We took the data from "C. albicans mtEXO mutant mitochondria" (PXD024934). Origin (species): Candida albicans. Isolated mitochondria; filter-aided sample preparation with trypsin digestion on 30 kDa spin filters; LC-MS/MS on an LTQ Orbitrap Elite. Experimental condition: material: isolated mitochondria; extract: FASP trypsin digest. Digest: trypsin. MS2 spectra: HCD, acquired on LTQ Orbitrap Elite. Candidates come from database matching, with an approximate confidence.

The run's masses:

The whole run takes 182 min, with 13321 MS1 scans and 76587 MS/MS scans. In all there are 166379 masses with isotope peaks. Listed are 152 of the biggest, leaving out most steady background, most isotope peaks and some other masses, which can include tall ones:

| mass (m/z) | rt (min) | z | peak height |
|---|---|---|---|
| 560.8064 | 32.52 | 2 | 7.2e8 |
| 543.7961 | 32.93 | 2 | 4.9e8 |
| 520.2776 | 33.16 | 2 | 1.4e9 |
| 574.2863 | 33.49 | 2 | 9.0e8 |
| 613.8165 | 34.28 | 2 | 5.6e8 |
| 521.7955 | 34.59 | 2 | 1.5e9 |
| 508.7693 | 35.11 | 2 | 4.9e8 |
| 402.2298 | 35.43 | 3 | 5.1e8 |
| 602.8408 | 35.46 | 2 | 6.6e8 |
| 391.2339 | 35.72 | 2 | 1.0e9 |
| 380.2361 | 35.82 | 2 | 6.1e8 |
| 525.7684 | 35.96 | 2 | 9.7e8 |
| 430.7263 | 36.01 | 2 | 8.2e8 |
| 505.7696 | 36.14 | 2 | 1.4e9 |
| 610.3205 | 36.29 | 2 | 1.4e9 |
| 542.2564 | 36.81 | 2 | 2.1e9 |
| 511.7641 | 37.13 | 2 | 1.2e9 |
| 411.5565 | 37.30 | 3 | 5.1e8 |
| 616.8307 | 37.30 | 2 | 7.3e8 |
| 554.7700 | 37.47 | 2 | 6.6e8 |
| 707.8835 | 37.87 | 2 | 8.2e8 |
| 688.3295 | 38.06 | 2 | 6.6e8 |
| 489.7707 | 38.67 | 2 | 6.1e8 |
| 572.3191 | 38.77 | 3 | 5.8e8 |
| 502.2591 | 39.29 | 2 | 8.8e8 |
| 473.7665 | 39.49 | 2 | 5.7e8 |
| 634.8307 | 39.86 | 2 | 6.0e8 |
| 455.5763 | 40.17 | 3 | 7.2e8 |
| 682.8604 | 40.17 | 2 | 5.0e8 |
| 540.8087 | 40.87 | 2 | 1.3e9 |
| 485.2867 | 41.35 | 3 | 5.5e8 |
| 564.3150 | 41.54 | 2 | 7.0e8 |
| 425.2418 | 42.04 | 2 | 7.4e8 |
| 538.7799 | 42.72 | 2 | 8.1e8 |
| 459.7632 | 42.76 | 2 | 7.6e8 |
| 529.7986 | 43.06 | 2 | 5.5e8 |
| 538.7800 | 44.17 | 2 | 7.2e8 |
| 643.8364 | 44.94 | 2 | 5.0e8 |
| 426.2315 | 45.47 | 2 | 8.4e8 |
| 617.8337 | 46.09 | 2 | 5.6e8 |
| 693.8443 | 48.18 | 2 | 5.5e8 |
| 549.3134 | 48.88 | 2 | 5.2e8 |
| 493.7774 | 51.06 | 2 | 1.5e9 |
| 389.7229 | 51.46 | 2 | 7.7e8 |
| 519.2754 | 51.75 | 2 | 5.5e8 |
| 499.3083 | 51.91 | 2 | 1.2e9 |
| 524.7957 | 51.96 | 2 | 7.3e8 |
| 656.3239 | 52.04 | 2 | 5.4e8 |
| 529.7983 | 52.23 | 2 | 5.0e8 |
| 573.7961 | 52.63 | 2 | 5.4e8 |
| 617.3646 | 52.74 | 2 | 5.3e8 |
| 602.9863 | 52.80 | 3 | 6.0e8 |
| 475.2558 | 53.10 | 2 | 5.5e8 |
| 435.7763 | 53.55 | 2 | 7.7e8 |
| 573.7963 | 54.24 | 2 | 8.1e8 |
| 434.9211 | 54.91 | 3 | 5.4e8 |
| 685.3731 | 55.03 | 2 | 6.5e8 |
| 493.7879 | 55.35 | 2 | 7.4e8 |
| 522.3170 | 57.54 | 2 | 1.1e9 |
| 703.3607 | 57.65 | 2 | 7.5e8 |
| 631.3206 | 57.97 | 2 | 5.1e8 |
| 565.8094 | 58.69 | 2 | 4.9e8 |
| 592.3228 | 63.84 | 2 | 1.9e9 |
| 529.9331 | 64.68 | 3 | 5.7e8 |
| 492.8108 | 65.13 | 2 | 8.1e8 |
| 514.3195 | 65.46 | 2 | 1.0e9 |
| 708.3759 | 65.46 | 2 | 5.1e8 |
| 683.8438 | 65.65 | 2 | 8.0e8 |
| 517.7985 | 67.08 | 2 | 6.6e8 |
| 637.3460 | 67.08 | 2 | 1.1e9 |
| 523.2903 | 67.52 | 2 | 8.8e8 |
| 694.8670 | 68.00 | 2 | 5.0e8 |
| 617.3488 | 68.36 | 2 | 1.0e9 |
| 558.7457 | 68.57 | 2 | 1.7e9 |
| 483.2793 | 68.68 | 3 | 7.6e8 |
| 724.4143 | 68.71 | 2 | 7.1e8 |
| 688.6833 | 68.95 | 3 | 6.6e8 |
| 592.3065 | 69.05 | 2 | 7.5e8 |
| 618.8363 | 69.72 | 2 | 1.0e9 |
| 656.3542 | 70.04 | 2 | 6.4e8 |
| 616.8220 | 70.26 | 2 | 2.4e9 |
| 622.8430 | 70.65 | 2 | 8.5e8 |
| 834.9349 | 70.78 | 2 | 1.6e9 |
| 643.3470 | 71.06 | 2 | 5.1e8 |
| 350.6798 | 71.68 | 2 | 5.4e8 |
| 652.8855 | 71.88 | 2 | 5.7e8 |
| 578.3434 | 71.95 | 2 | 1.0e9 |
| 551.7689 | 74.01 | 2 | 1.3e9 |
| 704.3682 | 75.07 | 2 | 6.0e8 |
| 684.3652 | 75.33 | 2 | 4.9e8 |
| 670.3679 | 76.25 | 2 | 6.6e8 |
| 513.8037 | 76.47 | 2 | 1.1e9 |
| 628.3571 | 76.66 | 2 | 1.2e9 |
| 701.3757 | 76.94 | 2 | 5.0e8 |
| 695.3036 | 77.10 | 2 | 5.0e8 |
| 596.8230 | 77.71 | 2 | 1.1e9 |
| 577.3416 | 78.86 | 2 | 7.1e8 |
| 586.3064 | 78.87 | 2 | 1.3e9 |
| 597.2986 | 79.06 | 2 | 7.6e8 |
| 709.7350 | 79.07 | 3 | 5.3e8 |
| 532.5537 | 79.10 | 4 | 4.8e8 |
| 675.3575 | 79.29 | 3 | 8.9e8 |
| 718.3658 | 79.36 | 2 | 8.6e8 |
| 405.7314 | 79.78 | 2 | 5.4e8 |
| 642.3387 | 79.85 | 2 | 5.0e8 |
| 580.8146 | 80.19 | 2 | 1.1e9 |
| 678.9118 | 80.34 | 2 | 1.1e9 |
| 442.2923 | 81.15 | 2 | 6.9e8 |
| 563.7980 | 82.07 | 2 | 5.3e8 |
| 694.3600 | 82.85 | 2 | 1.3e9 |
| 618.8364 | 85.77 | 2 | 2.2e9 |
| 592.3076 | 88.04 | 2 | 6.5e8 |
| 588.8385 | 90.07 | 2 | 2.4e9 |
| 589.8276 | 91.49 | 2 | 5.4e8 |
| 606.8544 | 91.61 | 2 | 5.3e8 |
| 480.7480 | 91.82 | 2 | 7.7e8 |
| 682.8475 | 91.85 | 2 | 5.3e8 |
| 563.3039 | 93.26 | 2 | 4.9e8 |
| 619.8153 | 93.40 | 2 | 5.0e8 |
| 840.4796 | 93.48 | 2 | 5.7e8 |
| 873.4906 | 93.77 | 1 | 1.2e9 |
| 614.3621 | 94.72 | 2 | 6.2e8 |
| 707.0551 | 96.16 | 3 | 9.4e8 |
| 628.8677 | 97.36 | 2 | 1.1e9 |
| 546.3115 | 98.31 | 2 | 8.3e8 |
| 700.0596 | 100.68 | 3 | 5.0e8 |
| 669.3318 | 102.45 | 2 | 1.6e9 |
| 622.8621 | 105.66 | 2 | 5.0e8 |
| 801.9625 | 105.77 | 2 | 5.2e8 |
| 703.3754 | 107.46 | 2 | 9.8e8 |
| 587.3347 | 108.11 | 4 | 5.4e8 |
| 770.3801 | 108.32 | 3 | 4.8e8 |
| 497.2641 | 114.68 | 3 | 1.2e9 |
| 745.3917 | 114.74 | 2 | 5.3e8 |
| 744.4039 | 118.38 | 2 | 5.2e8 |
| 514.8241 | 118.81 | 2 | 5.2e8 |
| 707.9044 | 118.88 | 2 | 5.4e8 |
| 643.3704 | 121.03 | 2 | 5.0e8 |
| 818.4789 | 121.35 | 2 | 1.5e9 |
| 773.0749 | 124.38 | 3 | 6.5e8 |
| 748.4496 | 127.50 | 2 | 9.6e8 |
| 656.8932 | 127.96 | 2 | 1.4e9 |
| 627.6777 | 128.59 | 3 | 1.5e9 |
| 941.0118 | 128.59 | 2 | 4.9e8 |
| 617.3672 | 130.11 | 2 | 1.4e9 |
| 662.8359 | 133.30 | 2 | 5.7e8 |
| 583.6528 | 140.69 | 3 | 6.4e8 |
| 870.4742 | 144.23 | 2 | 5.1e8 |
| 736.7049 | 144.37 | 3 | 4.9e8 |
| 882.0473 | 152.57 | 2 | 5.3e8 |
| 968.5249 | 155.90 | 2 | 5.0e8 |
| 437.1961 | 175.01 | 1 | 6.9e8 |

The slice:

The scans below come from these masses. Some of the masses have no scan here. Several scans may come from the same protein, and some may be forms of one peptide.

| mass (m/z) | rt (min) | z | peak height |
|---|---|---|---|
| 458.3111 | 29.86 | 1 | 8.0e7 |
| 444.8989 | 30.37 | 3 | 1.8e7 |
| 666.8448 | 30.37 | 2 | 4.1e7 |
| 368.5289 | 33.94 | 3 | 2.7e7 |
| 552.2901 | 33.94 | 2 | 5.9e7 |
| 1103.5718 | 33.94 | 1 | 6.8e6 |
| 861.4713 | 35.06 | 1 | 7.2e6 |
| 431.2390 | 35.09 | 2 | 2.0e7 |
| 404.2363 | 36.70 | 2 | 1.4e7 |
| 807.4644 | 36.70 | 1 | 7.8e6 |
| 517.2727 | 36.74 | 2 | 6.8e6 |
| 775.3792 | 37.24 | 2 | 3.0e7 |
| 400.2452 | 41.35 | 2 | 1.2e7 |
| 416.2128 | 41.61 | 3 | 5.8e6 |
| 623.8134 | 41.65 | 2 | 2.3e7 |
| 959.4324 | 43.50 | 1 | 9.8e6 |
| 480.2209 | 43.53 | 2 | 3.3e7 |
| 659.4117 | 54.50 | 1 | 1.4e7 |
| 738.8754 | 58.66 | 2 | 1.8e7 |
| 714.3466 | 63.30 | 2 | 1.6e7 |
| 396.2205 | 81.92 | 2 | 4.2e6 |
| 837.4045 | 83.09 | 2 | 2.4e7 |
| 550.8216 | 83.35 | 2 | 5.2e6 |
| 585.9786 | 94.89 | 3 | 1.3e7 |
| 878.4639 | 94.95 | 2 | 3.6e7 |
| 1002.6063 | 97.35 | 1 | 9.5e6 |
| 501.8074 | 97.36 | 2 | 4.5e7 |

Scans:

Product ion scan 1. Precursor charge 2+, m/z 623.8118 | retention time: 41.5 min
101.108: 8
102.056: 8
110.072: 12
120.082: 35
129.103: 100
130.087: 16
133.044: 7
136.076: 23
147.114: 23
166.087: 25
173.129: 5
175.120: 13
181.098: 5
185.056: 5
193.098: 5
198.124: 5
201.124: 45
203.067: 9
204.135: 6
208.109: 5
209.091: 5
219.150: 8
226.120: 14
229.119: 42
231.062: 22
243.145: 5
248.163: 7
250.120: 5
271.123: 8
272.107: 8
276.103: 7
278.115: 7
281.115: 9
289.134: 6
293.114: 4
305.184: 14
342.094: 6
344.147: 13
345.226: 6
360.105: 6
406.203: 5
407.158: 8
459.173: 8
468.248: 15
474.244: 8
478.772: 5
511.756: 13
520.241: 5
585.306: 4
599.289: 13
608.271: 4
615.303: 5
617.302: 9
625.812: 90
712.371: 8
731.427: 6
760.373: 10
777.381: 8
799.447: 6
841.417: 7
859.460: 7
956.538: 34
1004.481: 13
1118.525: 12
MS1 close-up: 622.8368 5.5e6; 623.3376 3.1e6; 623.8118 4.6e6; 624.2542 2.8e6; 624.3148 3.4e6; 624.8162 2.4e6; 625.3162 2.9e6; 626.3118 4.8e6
Fragment matches:
| m/z | ion |
|---|---|
| 147.114 | y1 |
| 248.163 | y2 |
| 305.184 | y3 |
| 468.248 | y4 |
| 599.289 | y5 |
| 712.371 | y6 |
| 841.417 | y7 |
| 1004.481 | y8 |
| 1118.525 | y9 |
| 243.145 | b2 |
| 129.103 | y1-H2O |
| 130.087 | y1-NH3 |
| 226.120 | b2-NH3 |
| 101.108 | a1 |
| 615.303 | prec-NH3(2+) |
| 407.158 | int(NYE) |
| 520.241 | int(NYEI) |
| 102.056 | imm E |
| 136.076 | imm Y |
Best match: KNYEIMYGTK, 0.99

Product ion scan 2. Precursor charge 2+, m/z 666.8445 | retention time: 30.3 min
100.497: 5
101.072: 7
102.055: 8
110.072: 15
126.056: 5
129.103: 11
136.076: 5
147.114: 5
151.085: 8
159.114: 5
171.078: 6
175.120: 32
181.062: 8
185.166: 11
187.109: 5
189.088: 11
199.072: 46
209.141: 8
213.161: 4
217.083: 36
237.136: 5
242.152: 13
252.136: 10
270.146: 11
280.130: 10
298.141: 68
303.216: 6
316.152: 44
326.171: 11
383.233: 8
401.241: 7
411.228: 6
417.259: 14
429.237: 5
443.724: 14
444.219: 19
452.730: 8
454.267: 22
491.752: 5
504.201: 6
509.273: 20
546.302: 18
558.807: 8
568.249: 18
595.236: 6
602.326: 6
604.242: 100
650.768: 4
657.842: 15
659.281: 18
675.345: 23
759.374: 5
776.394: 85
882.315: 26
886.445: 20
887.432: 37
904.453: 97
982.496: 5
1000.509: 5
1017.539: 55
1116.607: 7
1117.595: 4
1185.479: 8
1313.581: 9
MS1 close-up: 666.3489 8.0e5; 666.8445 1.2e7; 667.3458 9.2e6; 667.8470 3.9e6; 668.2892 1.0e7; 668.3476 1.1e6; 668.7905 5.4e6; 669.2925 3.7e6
Fragment matches:
| m/z | ion |
|---|---|
| 175.120 | y1 |
| 303.216 | y2 |
| 417.259 | y3 |
| 546.302 | y4 |
| 675.345 | y5 |
| 776.394 | y6 |
| 904.453 | y7 |
| 452.730 | y7(2+) |
| 1017.539 | y8 |
| 509.273 | y8(2+) |
| 1116.607 | y9 |
| 558.807 | y9(2+) |
| 602.326 | y10(2+) |
| 217.083 | b2 |
| 316.152 | b3 |
| 429.237 | b4 |
| 759.374 | y6-NH3 |
| 886.445 | y7-H2O |
| 887.432 | y7-NH3 |
| 443.724 | y7-H2O(2+) |
| 444.219 | y7-NH3(2+) |
| 1000.509 | y8-NH3 |
| 199.072 | b2-H2O |
| 298.141 | b3-H2O |
| 411.228 | b4-H2O |
| 102.055 | a1 |
| 189.088 | a2 |
| 401.241 | a4 |
| 657.842 | prec-H2O(2+) |
| 159.114 | int(SV-CO) |
| 185.166 | int(VI-CO) |
| 187.109 | int(SV) |
| 213.161 | int(VI) |
| 242.152 | int(IQ) |
| 101.072 | imm Q |
Best match: ESVIQTEENKR, 0.99

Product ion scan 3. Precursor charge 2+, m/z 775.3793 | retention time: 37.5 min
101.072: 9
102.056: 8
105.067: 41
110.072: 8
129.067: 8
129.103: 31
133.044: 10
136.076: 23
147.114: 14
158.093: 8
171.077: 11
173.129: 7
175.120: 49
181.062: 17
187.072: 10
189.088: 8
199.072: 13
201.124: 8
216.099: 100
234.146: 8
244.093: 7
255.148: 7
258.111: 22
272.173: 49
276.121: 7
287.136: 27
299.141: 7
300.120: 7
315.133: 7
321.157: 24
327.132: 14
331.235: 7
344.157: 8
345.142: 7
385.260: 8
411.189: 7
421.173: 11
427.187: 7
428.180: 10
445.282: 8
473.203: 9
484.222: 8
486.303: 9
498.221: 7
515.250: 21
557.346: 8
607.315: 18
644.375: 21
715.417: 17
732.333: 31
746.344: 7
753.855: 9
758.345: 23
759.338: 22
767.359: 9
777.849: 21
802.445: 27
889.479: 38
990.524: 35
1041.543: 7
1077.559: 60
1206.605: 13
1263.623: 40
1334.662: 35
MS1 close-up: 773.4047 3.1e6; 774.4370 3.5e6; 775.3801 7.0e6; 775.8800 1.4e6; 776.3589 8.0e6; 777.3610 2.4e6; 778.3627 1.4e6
Fragment matches:
| m/z | ion |
|---|---|
| 175.120 | y1 |
| 272.173 | y2 |
| 385.260 | y3 |
| 486.303 | y4 |
| 557.346 | y5 |
| 644.375 | y6 |
| 715.417 | y7 |
| 802.445 | y8 |
| 889.479 | y9 |
| 990.524 | y10 |
| 1077.559 | y11 |
| 1206.605 | y12 |
| 1263.623 | y13 |
| 1334.662 | y14 |
| 216.099 | b2 |
| 287.136 | b3 |
| 344.157 | b4 |
| 473.203 | b5 |
| 158.093 | y1-NH3 |
| 255.148 | y2-NH3 |
| 199.072 | b2-NH3 |
| 327.132 | b4-NH3 |
| 129.067 | int(AG) |
| 171.077 | int(ST-H2O) |
| 187.072 | int(GE) |
| 189.088 | int(ST) |
| 258.111 | int(AGE) |
| 276.121 | int(STS) |
| 345.142 | int(AGES) |
| 101.072 | imm Q |
| 102.056 | imm E |
Best match: SQAGESTSSASATIPR, 0.99

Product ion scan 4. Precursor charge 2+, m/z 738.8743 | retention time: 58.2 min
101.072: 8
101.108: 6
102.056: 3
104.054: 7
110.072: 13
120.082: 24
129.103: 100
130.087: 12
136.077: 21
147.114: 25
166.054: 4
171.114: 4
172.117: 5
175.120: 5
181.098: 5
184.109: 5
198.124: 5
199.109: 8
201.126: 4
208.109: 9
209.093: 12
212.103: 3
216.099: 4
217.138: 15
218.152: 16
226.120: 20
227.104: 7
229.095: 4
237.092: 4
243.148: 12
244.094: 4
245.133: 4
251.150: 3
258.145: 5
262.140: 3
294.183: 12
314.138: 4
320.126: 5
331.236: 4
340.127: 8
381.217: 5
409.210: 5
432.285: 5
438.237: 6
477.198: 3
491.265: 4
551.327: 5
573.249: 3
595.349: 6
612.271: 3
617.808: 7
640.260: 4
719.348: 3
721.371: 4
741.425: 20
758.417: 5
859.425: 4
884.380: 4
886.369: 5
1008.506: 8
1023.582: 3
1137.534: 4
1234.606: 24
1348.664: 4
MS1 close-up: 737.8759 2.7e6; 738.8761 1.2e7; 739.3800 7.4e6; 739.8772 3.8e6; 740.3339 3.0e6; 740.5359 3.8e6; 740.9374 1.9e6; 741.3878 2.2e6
Fragment matches:
| m/z | ion |
|---|---|
| 147.114 | y1 |
| 218.152 | y2 |
| 331.236 | y3 |
| 432.285 | y4 |
| 595.349 | y5 |
| 758.417 | y6 |
| 1008.506 | y8 |
| 1234.606 | y10 |
| 617.808 | y10(2+) |
| 1348.664 | y11 |
| 243.148 | b2 |
| 719.348 | b6 |
| 129.103 | y1-H2O |
| 130.087 | y1-NH3 |
| 201.126 | y2-NH3 |
| 226.120 | b2-NH3 |
| 101.108 | a1 |
| 314.138 | int(PES) |
| 477.198 | int(PESY) |
| 102.056 | imm E |
| 136.077 | imm Y |
Best match: KNPESYYYTIAK, 0.99

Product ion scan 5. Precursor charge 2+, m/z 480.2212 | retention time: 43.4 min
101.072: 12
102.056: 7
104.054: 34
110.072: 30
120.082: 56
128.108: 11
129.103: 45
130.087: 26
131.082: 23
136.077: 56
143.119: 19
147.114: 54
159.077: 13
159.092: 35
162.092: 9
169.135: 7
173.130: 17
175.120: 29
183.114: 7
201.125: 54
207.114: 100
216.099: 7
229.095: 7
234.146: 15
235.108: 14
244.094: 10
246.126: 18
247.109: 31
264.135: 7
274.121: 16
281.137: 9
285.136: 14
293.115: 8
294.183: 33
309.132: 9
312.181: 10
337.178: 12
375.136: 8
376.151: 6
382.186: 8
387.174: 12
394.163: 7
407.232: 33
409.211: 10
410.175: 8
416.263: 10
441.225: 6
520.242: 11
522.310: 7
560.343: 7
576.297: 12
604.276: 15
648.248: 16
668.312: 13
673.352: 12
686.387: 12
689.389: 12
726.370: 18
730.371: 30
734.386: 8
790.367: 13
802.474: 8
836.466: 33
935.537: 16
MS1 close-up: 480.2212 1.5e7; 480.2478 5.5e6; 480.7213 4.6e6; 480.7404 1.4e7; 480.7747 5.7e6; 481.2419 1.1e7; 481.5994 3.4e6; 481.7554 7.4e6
Fragment matches:
| m/z | ion |
|---|---|
| 147.114 | y1 |
| 294.183 | y2 |
| 409.211 | y3 |
| 668.312 | y5 |
| 129.103 | y1-H2O |
| 130.087 | y1-NH3 |
| 520.242 | y4-NH3 |
| 274.121 | b2-H2O |
| 648.248 | b5-H2O |
| 101.072 | a1 |
| 264.135 | a2 |
| 375.136 | int(MQD) |
| 104.054 | imm M |
| 120.082 | imm F |
| 136.077 | imm Y |
Best match: QYMQDFK, 0.90

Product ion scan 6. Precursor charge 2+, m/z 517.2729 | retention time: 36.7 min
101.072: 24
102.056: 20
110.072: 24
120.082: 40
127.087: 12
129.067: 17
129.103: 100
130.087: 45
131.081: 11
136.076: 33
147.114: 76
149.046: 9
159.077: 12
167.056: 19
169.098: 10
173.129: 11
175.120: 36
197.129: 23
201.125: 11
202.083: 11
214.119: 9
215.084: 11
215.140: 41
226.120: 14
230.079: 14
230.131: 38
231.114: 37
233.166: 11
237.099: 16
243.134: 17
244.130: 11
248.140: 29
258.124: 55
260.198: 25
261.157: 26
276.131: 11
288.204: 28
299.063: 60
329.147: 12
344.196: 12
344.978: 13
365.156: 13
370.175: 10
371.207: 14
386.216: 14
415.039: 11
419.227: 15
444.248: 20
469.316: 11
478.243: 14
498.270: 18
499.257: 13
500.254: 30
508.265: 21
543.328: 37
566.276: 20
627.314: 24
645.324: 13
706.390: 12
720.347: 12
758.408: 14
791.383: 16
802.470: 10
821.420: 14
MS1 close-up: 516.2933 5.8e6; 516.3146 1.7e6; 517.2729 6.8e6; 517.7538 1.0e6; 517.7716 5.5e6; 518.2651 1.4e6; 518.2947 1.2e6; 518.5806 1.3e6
Fragment matches:
| m/z | ion |
|---|---|
| 147.114 | y1 |
| 261.157 | y2 |
| 419.227 | y4 |
| 645.324 | y6 |
| 758.408 | y7 |
| 129.103 | y1-H2O |
| 130.087 | y1-NH3 |
| 244.130 | y2-NH3 |
| 344.196 | y3-H2O |
| 498.270 | y5-H2O |
| 499.257 | y5-NH3 |
| 627.314 | y6-H2O |
| 258.124 | b2-H2O |
| 371.207 | b3-H2O |
| 500.254 | b4-H2O |
| 101.072 | a1 |
| 248.140 | a2 |
| 508.265 | prec-H2O(2+) |
| 370.175 | int(PGTN) |
| 102.056 | imm E |
| 120.082 | imm F |
Best match: QFIEPGTNK, 0.99

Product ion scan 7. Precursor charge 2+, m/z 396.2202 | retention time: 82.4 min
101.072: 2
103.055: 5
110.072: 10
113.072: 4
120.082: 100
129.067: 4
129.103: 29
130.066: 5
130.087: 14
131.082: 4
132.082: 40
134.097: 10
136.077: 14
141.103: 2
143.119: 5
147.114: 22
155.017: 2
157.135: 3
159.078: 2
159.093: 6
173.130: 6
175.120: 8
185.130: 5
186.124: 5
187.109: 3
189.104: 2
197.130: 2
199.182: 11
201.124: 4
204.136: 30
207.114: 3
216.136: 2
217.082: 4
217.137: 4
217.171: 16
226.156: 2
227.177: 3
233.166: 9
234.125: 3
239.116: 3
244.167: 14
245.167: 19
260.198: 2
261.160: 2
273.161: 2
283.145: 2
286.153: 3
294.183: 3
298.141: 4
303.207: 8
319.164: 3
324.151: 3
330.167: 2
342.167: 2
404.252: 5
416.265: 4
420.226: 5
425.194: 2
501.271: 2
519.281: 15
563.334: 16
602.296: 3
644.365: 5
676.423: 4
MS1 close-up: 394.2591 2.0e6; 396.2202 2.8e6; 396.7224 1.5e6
Fragment matches: no assignments
Best match: none found

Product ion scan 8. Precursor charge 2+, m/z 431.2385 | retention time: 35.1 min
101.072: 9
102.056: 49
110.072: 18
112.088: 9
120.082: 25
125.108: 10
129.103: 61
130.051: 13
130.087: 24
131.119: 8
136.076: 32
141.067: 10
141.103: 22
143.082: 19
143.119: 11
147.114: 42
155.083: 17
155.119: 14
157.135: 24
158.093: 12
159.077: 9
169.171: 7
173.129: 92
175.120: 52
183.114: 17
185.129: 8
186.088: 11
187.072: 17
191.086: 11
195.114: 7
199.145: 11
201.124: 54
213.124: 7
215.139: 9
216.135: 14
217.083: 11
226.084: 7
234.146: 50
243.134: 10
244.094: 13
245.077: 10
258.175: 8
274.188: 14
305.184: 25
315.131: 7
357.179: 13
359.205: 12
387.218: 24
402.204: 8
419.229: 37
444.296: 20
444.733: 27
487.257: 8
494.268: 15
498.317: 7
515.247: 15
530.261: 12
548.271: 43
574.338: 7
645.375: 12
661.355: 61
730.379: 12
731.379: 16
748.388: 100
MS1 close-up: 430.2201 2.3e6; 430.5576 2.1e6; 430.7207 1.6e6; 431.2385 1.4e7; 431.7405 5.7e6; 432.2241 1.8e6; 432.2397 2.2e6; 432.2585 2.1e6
Fragment matches:
| m/z | ion |
|---|---|
| 147.114 | y1 |
| 234.146 | y2 |
| 305.184 | y3 |
| 419.229 | y4 |
| 548.271 | y5 |
| 661.355 | y6 |
| 748.388 | y7 |
| 201.124 | b2 |
| 129.103 | y1-H2O |
| 130.087 | y1-NH3 |
| 216.135 | y2-H2O |
| 402.204 | y4-NH3 |
| 530.261 | y5-H2O |
| 730.379 | y7-H2O |
| 183.114 | b2-H2O |
| 173.129 | a2 |
| 141.067 | int(AS-H2O) |
| 158.093 | int(NA-CO) |
| 159.077 | int(AS) |
| 186.088 | int(NA) |
| 215.139 | int(LE-CO) |
| 226.084 | int(EN-H2O) |
| 243.134 | int(LE) |
| 244.094 | int(EN) |
| 315.131 | int(ENA) |
| 357.179 | int(LEN) |
| 102.056 | imm E |
Best match: LSLENASK, 0.99

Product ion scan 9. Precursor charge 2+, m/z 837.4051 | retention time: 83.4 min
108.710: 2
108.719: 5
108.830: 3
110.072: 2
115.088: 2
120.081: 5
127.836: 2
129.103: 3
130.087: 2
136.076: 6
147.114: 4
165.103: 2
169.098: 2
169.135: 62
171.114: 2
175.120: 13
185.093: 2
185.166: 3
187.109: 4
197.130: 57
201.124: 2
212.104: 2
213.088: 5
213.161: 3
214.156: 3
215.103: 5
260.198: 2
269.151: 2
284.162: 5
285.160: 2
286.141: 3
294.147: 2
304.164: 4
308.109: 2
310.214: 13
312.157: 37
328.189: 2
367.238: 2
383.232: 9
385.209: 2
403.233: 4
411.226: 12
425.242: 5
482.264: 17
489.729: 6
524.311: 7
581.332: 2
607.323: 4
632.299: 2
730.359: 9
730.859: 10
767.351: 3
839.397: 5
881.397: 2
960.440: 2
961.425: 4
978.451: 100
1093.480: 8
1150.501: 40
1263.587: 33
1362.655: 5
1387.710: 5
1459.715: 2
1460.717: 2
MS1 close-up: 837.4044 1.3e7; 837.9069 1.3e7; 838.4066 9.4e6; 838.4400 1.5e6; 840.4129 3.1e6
Fragment matches:
| m/z | ion |
|---|---|
| 175.120 | y1 |
| 304.164 | y2 |
| 403.233 | y3 |
| 607.323 | y5 |
| 767.351 | y6 |
| 881.397 | y7 |
| 978.451 | y8 |
| 489.729 | y8(2+) |
| 1093.480 | y9 |
| 1150.501 | y10 |
| 1263.587 | y11 |
| 632.299 | y11(2+) |
| 1362.655 | y12 |
| 1459.715 | y13 |
| 730.359 | y13(2+) |
| 215.103 | b2 |
| 312.157 | b3 |
| 411.226 | b4 |
| 524.311 | b5 |
| 581.332 | b6 |
| 960.440 | y8-H2O |
| 961.425 | y8-NH3 |
| 294.147 | b3-H2O |
| 187.109 | a2 |
| 284.162 | a3 |
| 383.232 | a4 |
| 169.135 | int(PV-CO) |
| 171.114 | int(LG) |
| 185.093 | int(DP-CO) |
| 185.166 | int(VL-CO) |
| 197.130 | int(PV) |
| 212.104 | int(PN) |
| 213.088 | int(DP) |
| 213.161 | int(VL) |
| 286.141 | int(LGD) |
| 310.214 | int(PVL) |
| 367.238 | int(PVLG) |
| 385.209 | int(VLGD) |
| 425.242 | int(DPVL) |
| 482.264 | int(PVLGD) |
| 120.081 | imm F |
| 730.859 | y13(2+) isotope |
| 1460.717 | y13 isotope |
Best match: VDPVLGDPNC(+57.02)GFVER, 0.99

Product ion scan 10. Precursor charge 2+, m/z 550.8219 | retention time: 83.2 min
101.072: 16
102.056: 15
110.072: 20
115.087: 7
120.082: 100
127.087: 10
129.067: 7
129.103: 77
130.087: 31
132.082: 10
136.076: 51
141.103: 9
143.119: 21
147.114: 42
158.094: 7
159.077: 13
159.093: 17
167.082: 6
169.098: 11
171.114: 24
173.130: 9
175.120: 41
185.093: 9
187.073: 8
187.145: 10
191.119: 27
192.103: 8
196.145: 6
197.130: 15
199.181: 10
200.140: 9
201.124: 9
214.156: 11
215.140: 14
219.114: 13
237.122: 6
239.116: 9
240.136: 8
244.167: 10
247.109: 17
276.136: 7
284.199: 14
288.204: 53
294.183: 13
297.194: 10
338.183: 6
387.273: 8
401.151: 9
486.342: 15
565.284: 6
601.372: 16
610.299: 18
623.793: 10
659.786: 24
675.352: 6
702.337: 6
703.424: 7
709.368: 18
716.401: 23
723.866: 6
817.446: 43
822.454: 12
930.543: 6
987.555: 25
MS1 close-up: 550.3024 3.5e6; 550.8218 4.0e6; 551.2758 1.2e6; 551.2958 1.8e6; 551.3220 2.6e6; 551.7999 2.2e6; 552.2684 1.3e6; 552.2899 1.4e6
Fragment matches:
| m/z | ion |
|---|---|
| 175.120 | y1 |
| 387.273 | y3 |
| 486.342 | y4 |
| 601.372 | y5 |
| 716.401 | y6 |
| 817.446 | y7 |
| 987.555 | y9 |
| 171.114 | b2 |
| 284.199 | b3 |
| 158.094 | y1-NH3 |
| 143.119 | a2 |
Best match: LGLTDDVIVR, 0.99

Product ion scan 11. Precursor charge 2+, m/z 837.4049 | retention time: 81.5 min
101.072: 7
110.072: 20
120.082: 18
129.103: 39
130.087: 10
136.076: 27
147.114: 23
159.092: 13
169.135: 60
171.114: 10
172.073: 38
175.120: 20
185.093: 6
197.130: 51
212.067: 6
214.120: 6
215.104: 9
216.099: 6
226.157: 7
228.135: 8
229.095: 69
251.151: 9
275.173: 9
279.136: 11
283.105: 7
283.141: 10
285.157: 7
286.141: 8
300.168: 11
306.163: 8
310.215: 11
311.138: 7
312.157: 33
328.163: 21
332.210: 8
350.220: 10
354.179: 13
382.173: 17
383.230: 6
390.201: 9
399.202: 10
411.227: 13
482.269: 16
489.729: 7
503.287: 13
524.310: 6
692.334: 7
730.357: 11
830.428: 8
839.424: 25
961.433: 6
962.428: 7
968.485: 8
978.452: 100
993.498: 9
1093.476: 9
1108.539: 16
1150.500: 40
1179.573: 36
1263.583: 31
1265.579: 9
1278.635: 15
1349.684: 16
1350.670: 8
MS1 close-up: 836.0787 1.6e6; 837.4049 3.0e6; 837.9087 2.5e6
Same precursor as scan 9, but 2 min earlier. Recurring here: that scan's b5, y1, y8, y8(2+), y9, y10, y11 and y13(2+).
Fragment matches:
| m/z | ion |
|---|---|
| 175.120 | y1 |
| 978.452 | y8 |
| 489.729 | y8(2+) |
| 1093.476 | y9 |
| 1150.500 | y10 |
| 1263.583 | y11 |
| 730.357 | y13(2+) |
| 215.104 | b2 |
| 312.157 | b3 |
| 411.227 | b4 |
| 524.310 | b5 |
| 961.433 | y8-NH3 |
| 383.230 | a4 |
| 286.141 | int(LGD) |
| 310.215 | int(PVL) |
| 120.082 | imm F |
| 962.428 | y8-NH3 isotope |
Best match: VDPVLGDPNC(+57.02)GFVER, 0.99

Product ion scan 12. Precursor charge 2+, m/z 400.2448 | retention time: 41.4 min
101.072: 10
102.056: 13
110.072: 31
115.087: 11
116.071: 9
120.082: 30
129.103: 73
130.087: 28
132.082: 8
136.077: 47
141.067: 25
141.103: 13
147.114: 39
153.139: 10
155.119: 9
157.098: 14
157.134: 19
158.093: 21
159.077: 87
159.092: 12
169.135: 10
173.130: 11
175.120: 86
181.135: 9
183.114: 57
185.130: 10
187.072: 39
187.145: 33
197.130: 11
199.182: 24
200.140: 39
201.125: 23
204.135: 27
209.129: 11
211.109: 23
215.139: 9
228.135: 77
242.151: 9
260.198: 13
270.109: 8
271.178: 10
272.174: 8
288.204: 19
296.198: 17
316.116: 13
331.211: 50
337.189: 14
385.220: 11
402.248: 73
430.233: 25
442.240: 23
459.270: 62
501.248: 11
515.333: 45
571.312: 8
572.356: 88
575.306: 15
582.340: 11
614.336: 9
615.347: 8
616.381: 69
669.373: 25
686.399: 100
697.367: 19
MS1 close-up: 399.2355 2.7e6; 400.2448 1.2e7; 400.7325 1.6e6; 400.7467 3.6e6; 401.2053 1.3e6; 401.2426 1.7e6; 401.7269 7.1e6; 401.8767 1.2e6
Fragment matches:
| m/z | ion |
|---|---|
| 175.120 | y1 |
| 331.211 | y3 |
| 459.270 | y4 |
| 572.356 | y5 |
| 686.399 | y6 |
| 228.135 | b2 |
| 158.093 | y1-NH3 |
| 442.240 | y4-NH3 |
| 669.373 | y6-NH3 |
| 211.109 | b2-NH3 |
| 200.140 | a2 |
| 101.072 | imm Q |
Best match: INIQGVR, 0.99

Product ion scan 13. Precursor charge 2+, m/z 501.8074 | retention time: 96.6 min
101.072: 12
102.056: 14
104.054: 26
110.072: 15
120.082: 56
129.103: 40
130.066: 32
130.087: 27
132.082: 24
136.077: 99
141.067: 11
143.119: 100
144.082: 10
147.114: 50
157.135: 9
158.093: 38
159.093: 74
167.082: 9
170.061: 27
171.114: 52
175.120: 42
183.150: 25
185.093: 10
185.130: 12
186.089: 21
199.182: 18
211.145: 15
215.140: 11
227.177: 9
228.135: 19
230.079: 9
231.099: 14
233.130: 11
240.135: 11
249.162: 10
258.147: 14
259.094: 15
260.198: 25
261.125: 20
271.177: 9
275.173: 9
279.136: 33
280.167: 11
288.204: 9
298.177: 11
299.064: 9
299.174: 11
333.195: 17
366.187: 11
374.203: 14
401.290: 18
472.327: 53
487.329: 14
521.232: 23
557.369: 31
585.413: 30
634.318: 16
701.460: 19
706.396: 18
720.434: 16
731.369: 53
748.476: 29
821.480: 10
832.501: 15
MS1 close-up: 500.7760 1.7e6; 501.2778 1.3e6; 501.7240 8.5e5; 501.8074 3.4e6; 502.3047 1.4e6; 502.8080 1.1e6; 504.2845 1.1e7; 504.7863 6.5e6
Fragment matches:
| m/z | ion |
|---|---|
| 147.114 | y1 |
| 260.198 | y2 |
| 487.329 | y4 |
| 701.460 | y6 |
| 832.501 | y7 |
| 171.114 | b2 |
| 129.103 | y1-H2O |
| 130.087 | y1-NH3 |
| 143.119 | a2 |
| 104.054 | imm M |
Best match: AVMTILNLK, 0.99

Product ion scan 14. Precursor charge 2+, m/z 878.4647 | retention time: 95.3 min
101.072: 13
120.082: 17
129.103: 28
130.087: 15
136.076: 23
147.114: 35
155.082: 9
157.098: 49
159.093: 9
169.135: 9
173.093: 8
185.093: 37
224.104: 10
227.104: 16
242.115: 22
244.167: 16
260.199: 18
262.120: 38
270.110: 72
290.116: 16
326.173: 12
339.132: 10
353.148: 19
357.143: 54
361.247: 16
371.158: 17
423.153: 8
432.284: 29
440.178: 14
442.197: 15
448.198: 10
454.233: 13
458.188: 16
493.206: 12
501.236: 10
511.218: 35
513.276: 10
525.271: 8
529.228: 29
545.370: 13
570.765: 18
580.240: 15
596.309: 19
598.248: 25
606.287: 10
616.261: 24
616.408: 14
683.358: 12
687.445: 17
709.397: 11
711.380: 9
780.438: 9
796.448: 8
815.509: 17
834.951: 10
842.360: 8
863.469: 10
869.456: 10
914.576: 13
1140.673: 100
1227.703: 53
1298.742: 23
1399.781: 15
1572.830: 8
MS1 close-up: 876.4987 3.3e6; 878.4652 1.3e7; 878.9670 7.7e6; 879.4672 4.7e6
Fragment matches:
| m/z | ion |
|---|---|
| 147.114 | y1 |
| 260.199 | y2 |
| 361.247 | y3 |
| 432.284 | y4 |
| 545.370 | y5 |
| 616.408 | y6 |
| 687.445 | y7 |
| 815.509 | y8 |
| 914.576 | y9 |
| 1140.673 | y11 |
| 1227.703 | y12 |
| 1298.742 | y13 |
| 1399.781 | y14 |
| 834.951 | y17(2+) |
| 185.093 | b2 |
| 242.115 | b3 |
| 357.143 | b4 |
| 458.188 | b5 |
| 529.228 | b6 |
| 616.261 | b7 |
| 842.360 | b9 |
| 129.103 | y1-H2O |
| 130.087 | y1-NH3 |
| 224.104 | b3-H2O |
| 339.132 | b4-H2O |
| 440.178 | b5-H2O |
| 511.218 | b6-H2O |
| 598.248 | b7-H2O |
| 157.098 | a2 |
| 501.236 | a6 |
| 869.456 | prec-H2O(2+) |
| 155.082 | int(PG) |
| 173.093 | int(TA) |
| 227.104 | int(PE) |
| 270.110 | int(PGD) |
| 326.173 | int(PEV) |
| 371.158 | int(PGDT) |
| 442.197 | int(PGDTA) |
| 454.233 | int(PEVQ) |
| 525.271 | int(PEVQA) |
| 596.309 | int(PEVQAA) |
| 101.072 | imm Q |
Best match: SPGDTASPEVQAAIATIK, 0.99

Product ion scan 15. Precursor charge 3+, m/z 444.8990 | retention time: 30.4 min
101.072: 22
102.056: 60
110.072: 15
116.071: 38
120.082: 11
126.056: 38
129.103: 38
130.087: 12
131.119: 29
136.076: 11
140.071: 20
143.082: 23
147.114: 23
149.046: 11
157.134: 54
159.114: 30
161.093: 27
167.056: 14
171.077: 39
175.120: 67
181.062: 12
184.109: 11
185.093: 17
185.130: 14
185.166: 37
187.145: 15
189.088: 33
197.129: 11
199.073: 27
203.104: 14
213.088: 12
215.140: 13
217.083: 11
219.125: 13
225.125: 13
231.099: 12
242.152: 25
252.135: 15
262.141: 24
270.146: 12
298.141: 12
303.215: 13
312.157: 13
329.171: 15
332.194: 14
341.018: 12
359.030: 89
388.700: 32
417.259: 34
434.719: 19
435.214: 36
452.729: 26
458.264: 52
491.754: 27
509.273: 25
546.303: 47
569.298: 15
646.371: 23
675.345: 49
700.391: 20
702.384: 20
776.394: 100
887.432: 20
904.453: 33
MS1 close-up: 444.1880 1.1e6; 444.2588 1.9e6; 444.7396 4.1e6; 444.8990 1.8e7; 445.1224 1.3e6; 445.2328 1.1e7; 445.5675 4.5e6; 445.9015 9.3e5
Same neutral mass as scan 2, in a different charge state and at about the same time. Shared peaks include that scan's y2, y3, y4, y5, y6, y7, y7(2+) and y8(2+).
Fragment matches:
| m/z | ion |
|---|---|
| 175.120 | y1 |
| 303.215 | y2 |
| 417.259 | y3 |
| 546.303 | y4 |
| 675.345 | y5 |
| 776.394 | y6 |
| 388.700 | y6(2+) |
| 904.453 | y7 |
| 452.729 | y7(2+) |
| 509.273 | y8(2+) |
| 217.083 | b2 |
| 329.171 | y5-H2O(2+) |
| 887.432 | y7-NH3 |
| 199.073 | b2-H2O |
| 298.141 | b3-H2O |
| 102.056 | a1 |
| 189.088 | a2 |
| 101.072 | imm Q |
Best match: ESVIQTEENKR, 0.99

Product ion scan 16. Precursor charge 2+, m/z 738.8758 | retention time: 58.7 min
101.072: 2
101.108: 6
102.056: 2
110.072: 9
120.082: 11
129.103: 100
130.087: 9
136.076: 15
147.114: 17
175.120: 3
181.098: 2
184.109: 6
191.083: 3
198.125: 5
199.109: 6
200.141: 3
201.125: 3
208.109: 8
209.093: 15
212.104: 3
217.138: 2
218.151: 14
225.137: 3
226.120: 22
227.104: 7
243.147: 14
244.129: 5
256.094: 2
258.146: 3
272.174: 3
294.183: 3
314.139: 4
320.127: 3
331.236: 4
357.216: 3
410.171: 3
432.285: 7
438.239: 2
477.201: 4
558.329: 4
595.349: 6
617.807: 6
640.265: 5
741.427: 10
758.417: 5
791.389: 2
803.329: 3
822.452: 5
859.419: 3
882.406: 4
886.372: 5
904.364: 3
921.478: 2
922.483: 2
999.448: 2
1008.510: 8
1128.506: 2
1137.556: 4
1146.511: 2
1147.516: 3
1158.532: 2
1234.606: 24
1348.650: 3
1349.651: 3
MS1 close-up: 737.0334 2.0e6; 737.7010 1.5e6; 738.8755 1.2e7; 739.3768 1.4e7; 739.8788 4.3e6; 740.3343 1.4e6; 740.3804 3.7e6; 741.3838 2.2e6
The same precursor as scan 4. Recurring here: that scan's y3, y4, y5, y6, y8, y10, y10(2+) and y11.
Fragment matches:
| m/z | ion |
|---|---|
| 147.114 | y1 |
| 218.151 | y2 |
| 331.236 | y3 |
| 432.285 | y4 |
| 595.349 | y5 |
| 758.417 | y6 |
| 921.478 | y7 |
| 1008.510 | y8 |
| 1137.556 | y9 |
| 1234.606 | y10 |
| 617.807 | y10(2+) |
| 1348.650 | y11 |
| 243.147 | b2 |
| 882.406 | b7 |
| 1146.511 | b9 |
| 129.103 | y1-H2O |
| 130.087 | y1-NH3 |
| 200.141 | y2-H2O |
| 201.125 | y2-NH3 |
| 225.137 | b2-H2O |
| 226.120 | b2-NH3 |
| 1128.506 | b9-H2O |
| 101.108 | a1 |
| 314.139 | int(PES) |
| 477.201 | int(PESY) |
| 640.265 | int(PESYY) |
| 803.329 | int(PESYYY) |
| 102.056 | imm E |
| 136.076 | imm Y |
| 922.483 | y7 isotope |
| 1147.516 | b9 isotope |
| 1349.651 | y11 isotope |
Best match: KNPESYYYTIAK, 0.99

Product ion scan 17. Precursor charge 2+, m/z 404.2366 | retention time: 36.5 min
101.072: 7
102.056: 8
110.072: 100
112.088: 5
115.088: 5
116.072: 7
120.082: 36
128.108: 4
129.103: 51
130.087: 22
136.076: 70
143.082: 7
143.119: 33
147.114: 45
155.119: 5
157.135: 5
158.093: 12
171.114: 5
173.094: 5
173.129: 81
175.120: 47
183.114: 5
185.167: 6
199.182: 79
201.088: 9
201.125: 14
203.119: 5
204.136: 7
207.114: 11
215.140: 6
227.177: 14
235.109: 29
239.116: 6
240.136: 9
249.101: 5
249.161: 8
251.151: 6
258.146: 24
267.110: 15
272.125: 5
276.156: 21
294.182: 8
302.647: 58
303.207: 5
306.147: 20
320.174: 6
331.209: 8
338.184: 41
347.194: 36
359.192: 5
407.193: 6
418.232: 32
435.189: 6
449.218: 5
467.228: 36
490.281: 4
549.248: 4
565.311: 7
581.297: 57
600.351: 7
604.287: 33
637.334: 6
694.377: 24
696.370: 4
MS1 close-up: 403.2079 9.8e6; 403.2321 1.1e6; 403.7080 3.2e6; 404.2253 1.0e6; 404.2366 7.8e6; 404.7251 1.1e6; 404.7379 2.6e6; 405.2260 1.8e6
Fragment matches:
| m/z | ion |
|---|---|
| 147.114 | y1 |
| 276.156 | y2 |
| 347.194 | y3 |
| 418.232 | y4 |
| 581.297 | y5 |
| 694.377 | y6 |
| 227.177 | b2 |
| 129.103 | y1-H2O |
| 130.087 | y1-NH3 |
| 258.146 | y2-H2O |
| 199.182 | a2 |
| 272.125 | int(AAE) |
| 306.147 | int(YAA) |
| 435.189 | int(YAAE) |
| 102.056 | imm E |
| 136.076 | imm Y |
Best match: LLYAAEK, 0.99

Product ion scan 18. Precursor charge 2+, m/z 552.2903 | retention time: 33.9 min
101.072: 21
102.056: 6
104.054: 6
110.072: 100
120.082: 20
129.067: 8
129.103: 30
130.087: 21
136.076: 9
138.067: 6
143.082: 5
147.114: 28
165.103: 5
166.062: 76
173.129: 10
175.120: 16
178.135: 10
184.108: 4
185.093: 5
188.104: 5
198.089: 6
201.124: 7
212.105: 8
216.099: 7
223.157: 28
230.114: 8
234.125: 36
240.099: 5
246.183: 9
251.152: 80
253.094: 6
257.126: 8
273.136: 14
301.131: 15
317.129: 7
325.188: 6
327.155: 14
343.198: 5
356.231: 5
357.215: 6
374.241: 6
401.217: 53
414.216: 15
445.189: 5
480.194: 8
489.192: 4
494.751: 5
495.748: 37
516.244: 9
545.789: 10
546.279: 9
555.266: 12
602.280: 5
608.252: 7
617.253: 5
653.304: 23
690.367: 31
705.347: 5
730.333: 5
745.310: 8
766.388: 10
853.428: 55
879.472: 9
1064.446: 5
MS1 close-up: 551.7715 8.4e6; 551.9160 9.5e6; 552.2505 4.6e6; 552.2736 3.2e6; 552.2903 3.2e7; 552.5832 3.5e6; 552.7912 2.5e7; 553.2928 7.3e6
Fragment matches:
| m/z | ion |
|---|---|
| 147.114 | y1 |
| 246.183 | y2 |
| 374.241 | y3 |
| 690.367 | y6 |
| 853.428 | y7 |
| 495.748 | y8(2+) |
| 251.152 | b2 |
| 414.216 | b3 |
| 602.280 | b5 |
| 730.333 | b6 |
| 129.103 | y1-H2O |
| 130.087 | y1-NH3 |
| 356.231 | y3-H2O |
| 357.215 | y3-NH3 |
| 223.157 | a2 |
| 257.126 | int(QQ) |
| 273.136 | int(HY-CO) |
| 301.131 | int(HY) |
| 317.129 | int(GMQ) |
| 445.189 | int(GMQQ) |
| 480.194 | int(YGMQ) |
| 489.192 | int(HYGM) |
| 101.072 | imm Q |
| 104.054 | imm M |
| 110.072 | imm H |
| 136.076 | imm Y |
Best match: IHYGMQQVK, 0.99

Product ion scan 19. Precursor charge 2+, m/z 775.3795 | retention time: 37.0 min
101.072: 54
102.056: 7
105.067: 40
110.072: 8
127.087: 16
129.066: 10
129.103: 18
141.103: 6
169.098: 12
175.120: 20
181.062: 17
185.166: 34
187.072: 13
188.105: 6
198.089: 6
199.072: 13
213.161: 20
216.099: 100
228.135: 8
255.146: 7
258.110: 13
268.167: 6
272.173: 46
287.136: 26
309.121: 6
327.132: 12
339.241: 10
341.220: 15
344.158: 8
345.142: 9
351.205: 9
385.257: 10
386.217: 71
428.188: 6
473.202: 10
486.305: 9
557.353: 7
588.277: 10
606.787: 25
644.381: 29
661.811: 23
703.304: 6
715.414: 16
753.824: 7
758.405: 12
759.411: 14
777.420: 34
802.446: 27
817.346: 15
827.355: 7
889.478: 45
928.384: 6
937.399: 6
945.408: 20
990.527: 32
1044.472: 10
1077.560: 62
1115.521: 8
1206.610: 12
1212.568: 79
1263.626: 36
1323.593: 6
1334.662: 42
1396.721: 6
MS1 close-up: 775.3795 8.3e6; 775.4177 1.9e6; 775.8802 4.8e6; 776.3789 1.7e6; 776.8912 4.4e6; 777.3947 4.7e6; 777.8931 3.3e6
Same precursor as scan 3. The peaks in common include scan 3's y7, y8, y9, y10, y11, y12, y13 and y14.
Fragment matches:
| m/z | ion |
|---|---|
| 175.120 | y1 |
| 272.173 | y2 |
| 385.257 | y3 |
| 486.305 | y4 |
| 644.381 | y6 |
| 715.414 | y7 |
| 802.446 | y8 |
| 889.478 | y9 |
| 990.527 | y10 |
| 1077.560 | y11 |
| 1206.610 | y12 |
| 1263.626 | y13 |
| 1334.662 | y14 |
| 216.099 | b2 |
| 287.136 | b3 |
| 344.158 | b4 |
| 473.202 | b5 |
| 255.146 | y2-NH3 |
| 198.089 | b2-H2O |
| 199.072 | b2-NH3 |
| 327.132 | b4-NH3 |
| 188.105 | a2 |
| 129.066 | int(AG) |
| 187.072 | int(GE) |
| 258.110 | int(AGE) |
| 345.142 | int(AGES) |
| 101.072 | imm Q |
| 102.056 | imm E |
Best match: SQAGESTSSASATIPR, 0.99

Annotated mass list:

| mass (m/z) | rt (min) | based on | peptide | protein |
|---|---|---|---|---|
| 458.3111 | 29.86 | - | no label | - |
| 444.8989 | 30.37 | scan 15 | ESVIQTEENKR | Mitochondrial 37S ribosomal protein MRPS28 (A0A1D8PRY0) |
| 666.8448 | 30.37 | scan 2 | ESVIQTEENKR | Mitochondrial 37S ribosomal protein MRPS28 (A0A1D8PRY0) |
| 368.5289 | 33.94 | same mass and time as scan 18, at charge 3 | IHYGMQQVK | Mitochondrial 37S ribosomal protein MRPS28 (A0A1D8PRY0) |
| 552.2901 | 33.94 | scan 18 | IHYGMQQVK | Mitochondrial 37S ribosomal protein MRPS28 (A0A1D8PRY0) |
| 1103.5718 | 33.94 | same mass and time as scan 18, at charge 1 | IHYGMQQVK | Mitochondrial 37S ribosomal protein MRPS28 (A0A1D8PRY0) |
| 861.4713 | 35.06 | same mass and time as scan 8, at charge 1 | LSLENASK | Mitochondrial 37S ribosomal protein MRPS28 (A0A1D8PRY0) |
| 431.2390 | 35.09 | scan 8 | LSLENASK | Mitochondrial 37S ribosomal protein MRPS28 (A0A1D8PRY0) |
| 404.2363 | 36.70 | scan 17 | LLYAAEK | Mitochondrial 37S ribosomal protein MRPS28 (A0A1D8PRY0) |
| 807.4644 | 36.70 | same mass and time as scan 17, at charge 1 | LLYAAEK | Mitochondrial 37S ribosomal protein MRPS28 (A0A1D8PRY0) |
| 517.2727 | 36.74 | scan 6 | QFIEPGTNK | Mitochondrial 37S ribosomal protein MRPS28 (A0A1D8PRY0) |
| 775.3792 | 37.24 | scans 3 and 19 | SQAGESTSSASATIPR | Mitochondrial 37S ribosomal protein MRPS28 (A0A1D8PRY0) |
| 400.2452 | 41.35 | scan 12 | INIQGVR | Mitochondrial 37S ribosomal protein MRPS28 (A0A1D8PRY0) |
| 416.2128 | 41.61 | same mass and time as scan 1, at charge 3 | KNYEIMYGTK | Mitochondrial 37S ribosomal protein MRPS28 (A0A1D8PRY0) |
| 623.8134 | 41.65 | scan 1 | KNYEIMYGTK | Mitochondrial 37S ribosomal protein MRPS28 (A0A1D8PRY0) |
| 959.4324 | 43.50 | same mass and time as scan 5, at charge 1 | QYMQDFK | Mitochondrial 37S ribosomal protein MRPS28 (A0A1D8PRY0) |
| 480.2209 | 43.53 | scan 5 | QYMQDFK | Mitochondrial 37S ribosomal protein MRPS28 (A0A1D8PRY0) |
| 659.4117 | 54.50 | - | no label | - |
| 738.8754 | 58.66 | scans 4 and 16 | KNPESYYYTIAK | Mitochondrial 37S ribosomal protein MRPS28 (A0A1D8PRY0) |
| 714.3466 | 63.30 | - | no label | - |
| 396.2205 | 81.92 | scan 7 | no label | - |
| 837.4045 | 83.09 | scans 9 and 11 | VDPVLGDPNC(+57.02)GFVER | Mitochondrial 37S ribosomal protein MRPS28 (A0A1D8PRY0) |
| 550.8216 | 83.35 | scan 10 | LGLTDDVIVR | Mitochondrial 37S ribosomal protein MRPS28 (A0A1D8PRY0) |
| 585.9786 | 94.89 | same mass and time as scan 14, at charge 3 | SPGDTASPEVQAAIATIK | Mitochondrial 37S ribosomal protein MRPS28 (A0A1D8PRY0) |
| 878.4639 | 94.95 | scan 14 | SPGDTASPEVQAAIATIK | Mitochondrial 37S ribosomal protein MRPS28 (A0A1D8PRY0) |
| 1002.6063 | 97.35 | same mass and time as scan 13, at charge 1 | AVMTILNLK | Mitochondrial 37S ribosomal protein MRPS28 (A0A1D8PRY0) |
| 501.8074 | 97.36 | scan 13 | AVMTILNLK | Mitochondrial 37S ribosomal protein MRPS28 (A0A1D8PRY0) |

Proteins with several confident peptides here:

- Scans 1, 2, 3, 4, 5, 6, 8, 9, 10, 11, 12, 13, 14, 15, 16, 17, 18 and 19: 14 peptides of Mitochondrial 37S ribosomal protein MRPS28 (CAALFM_CR01370CA, A0A1D8PRY0). These scans cover residues 17-32, 41-49, 85-99, 123-137, 143-153, 155-163, 185-211, 218-224, 240-261, 268-274 and 311-320 of its 320 residues.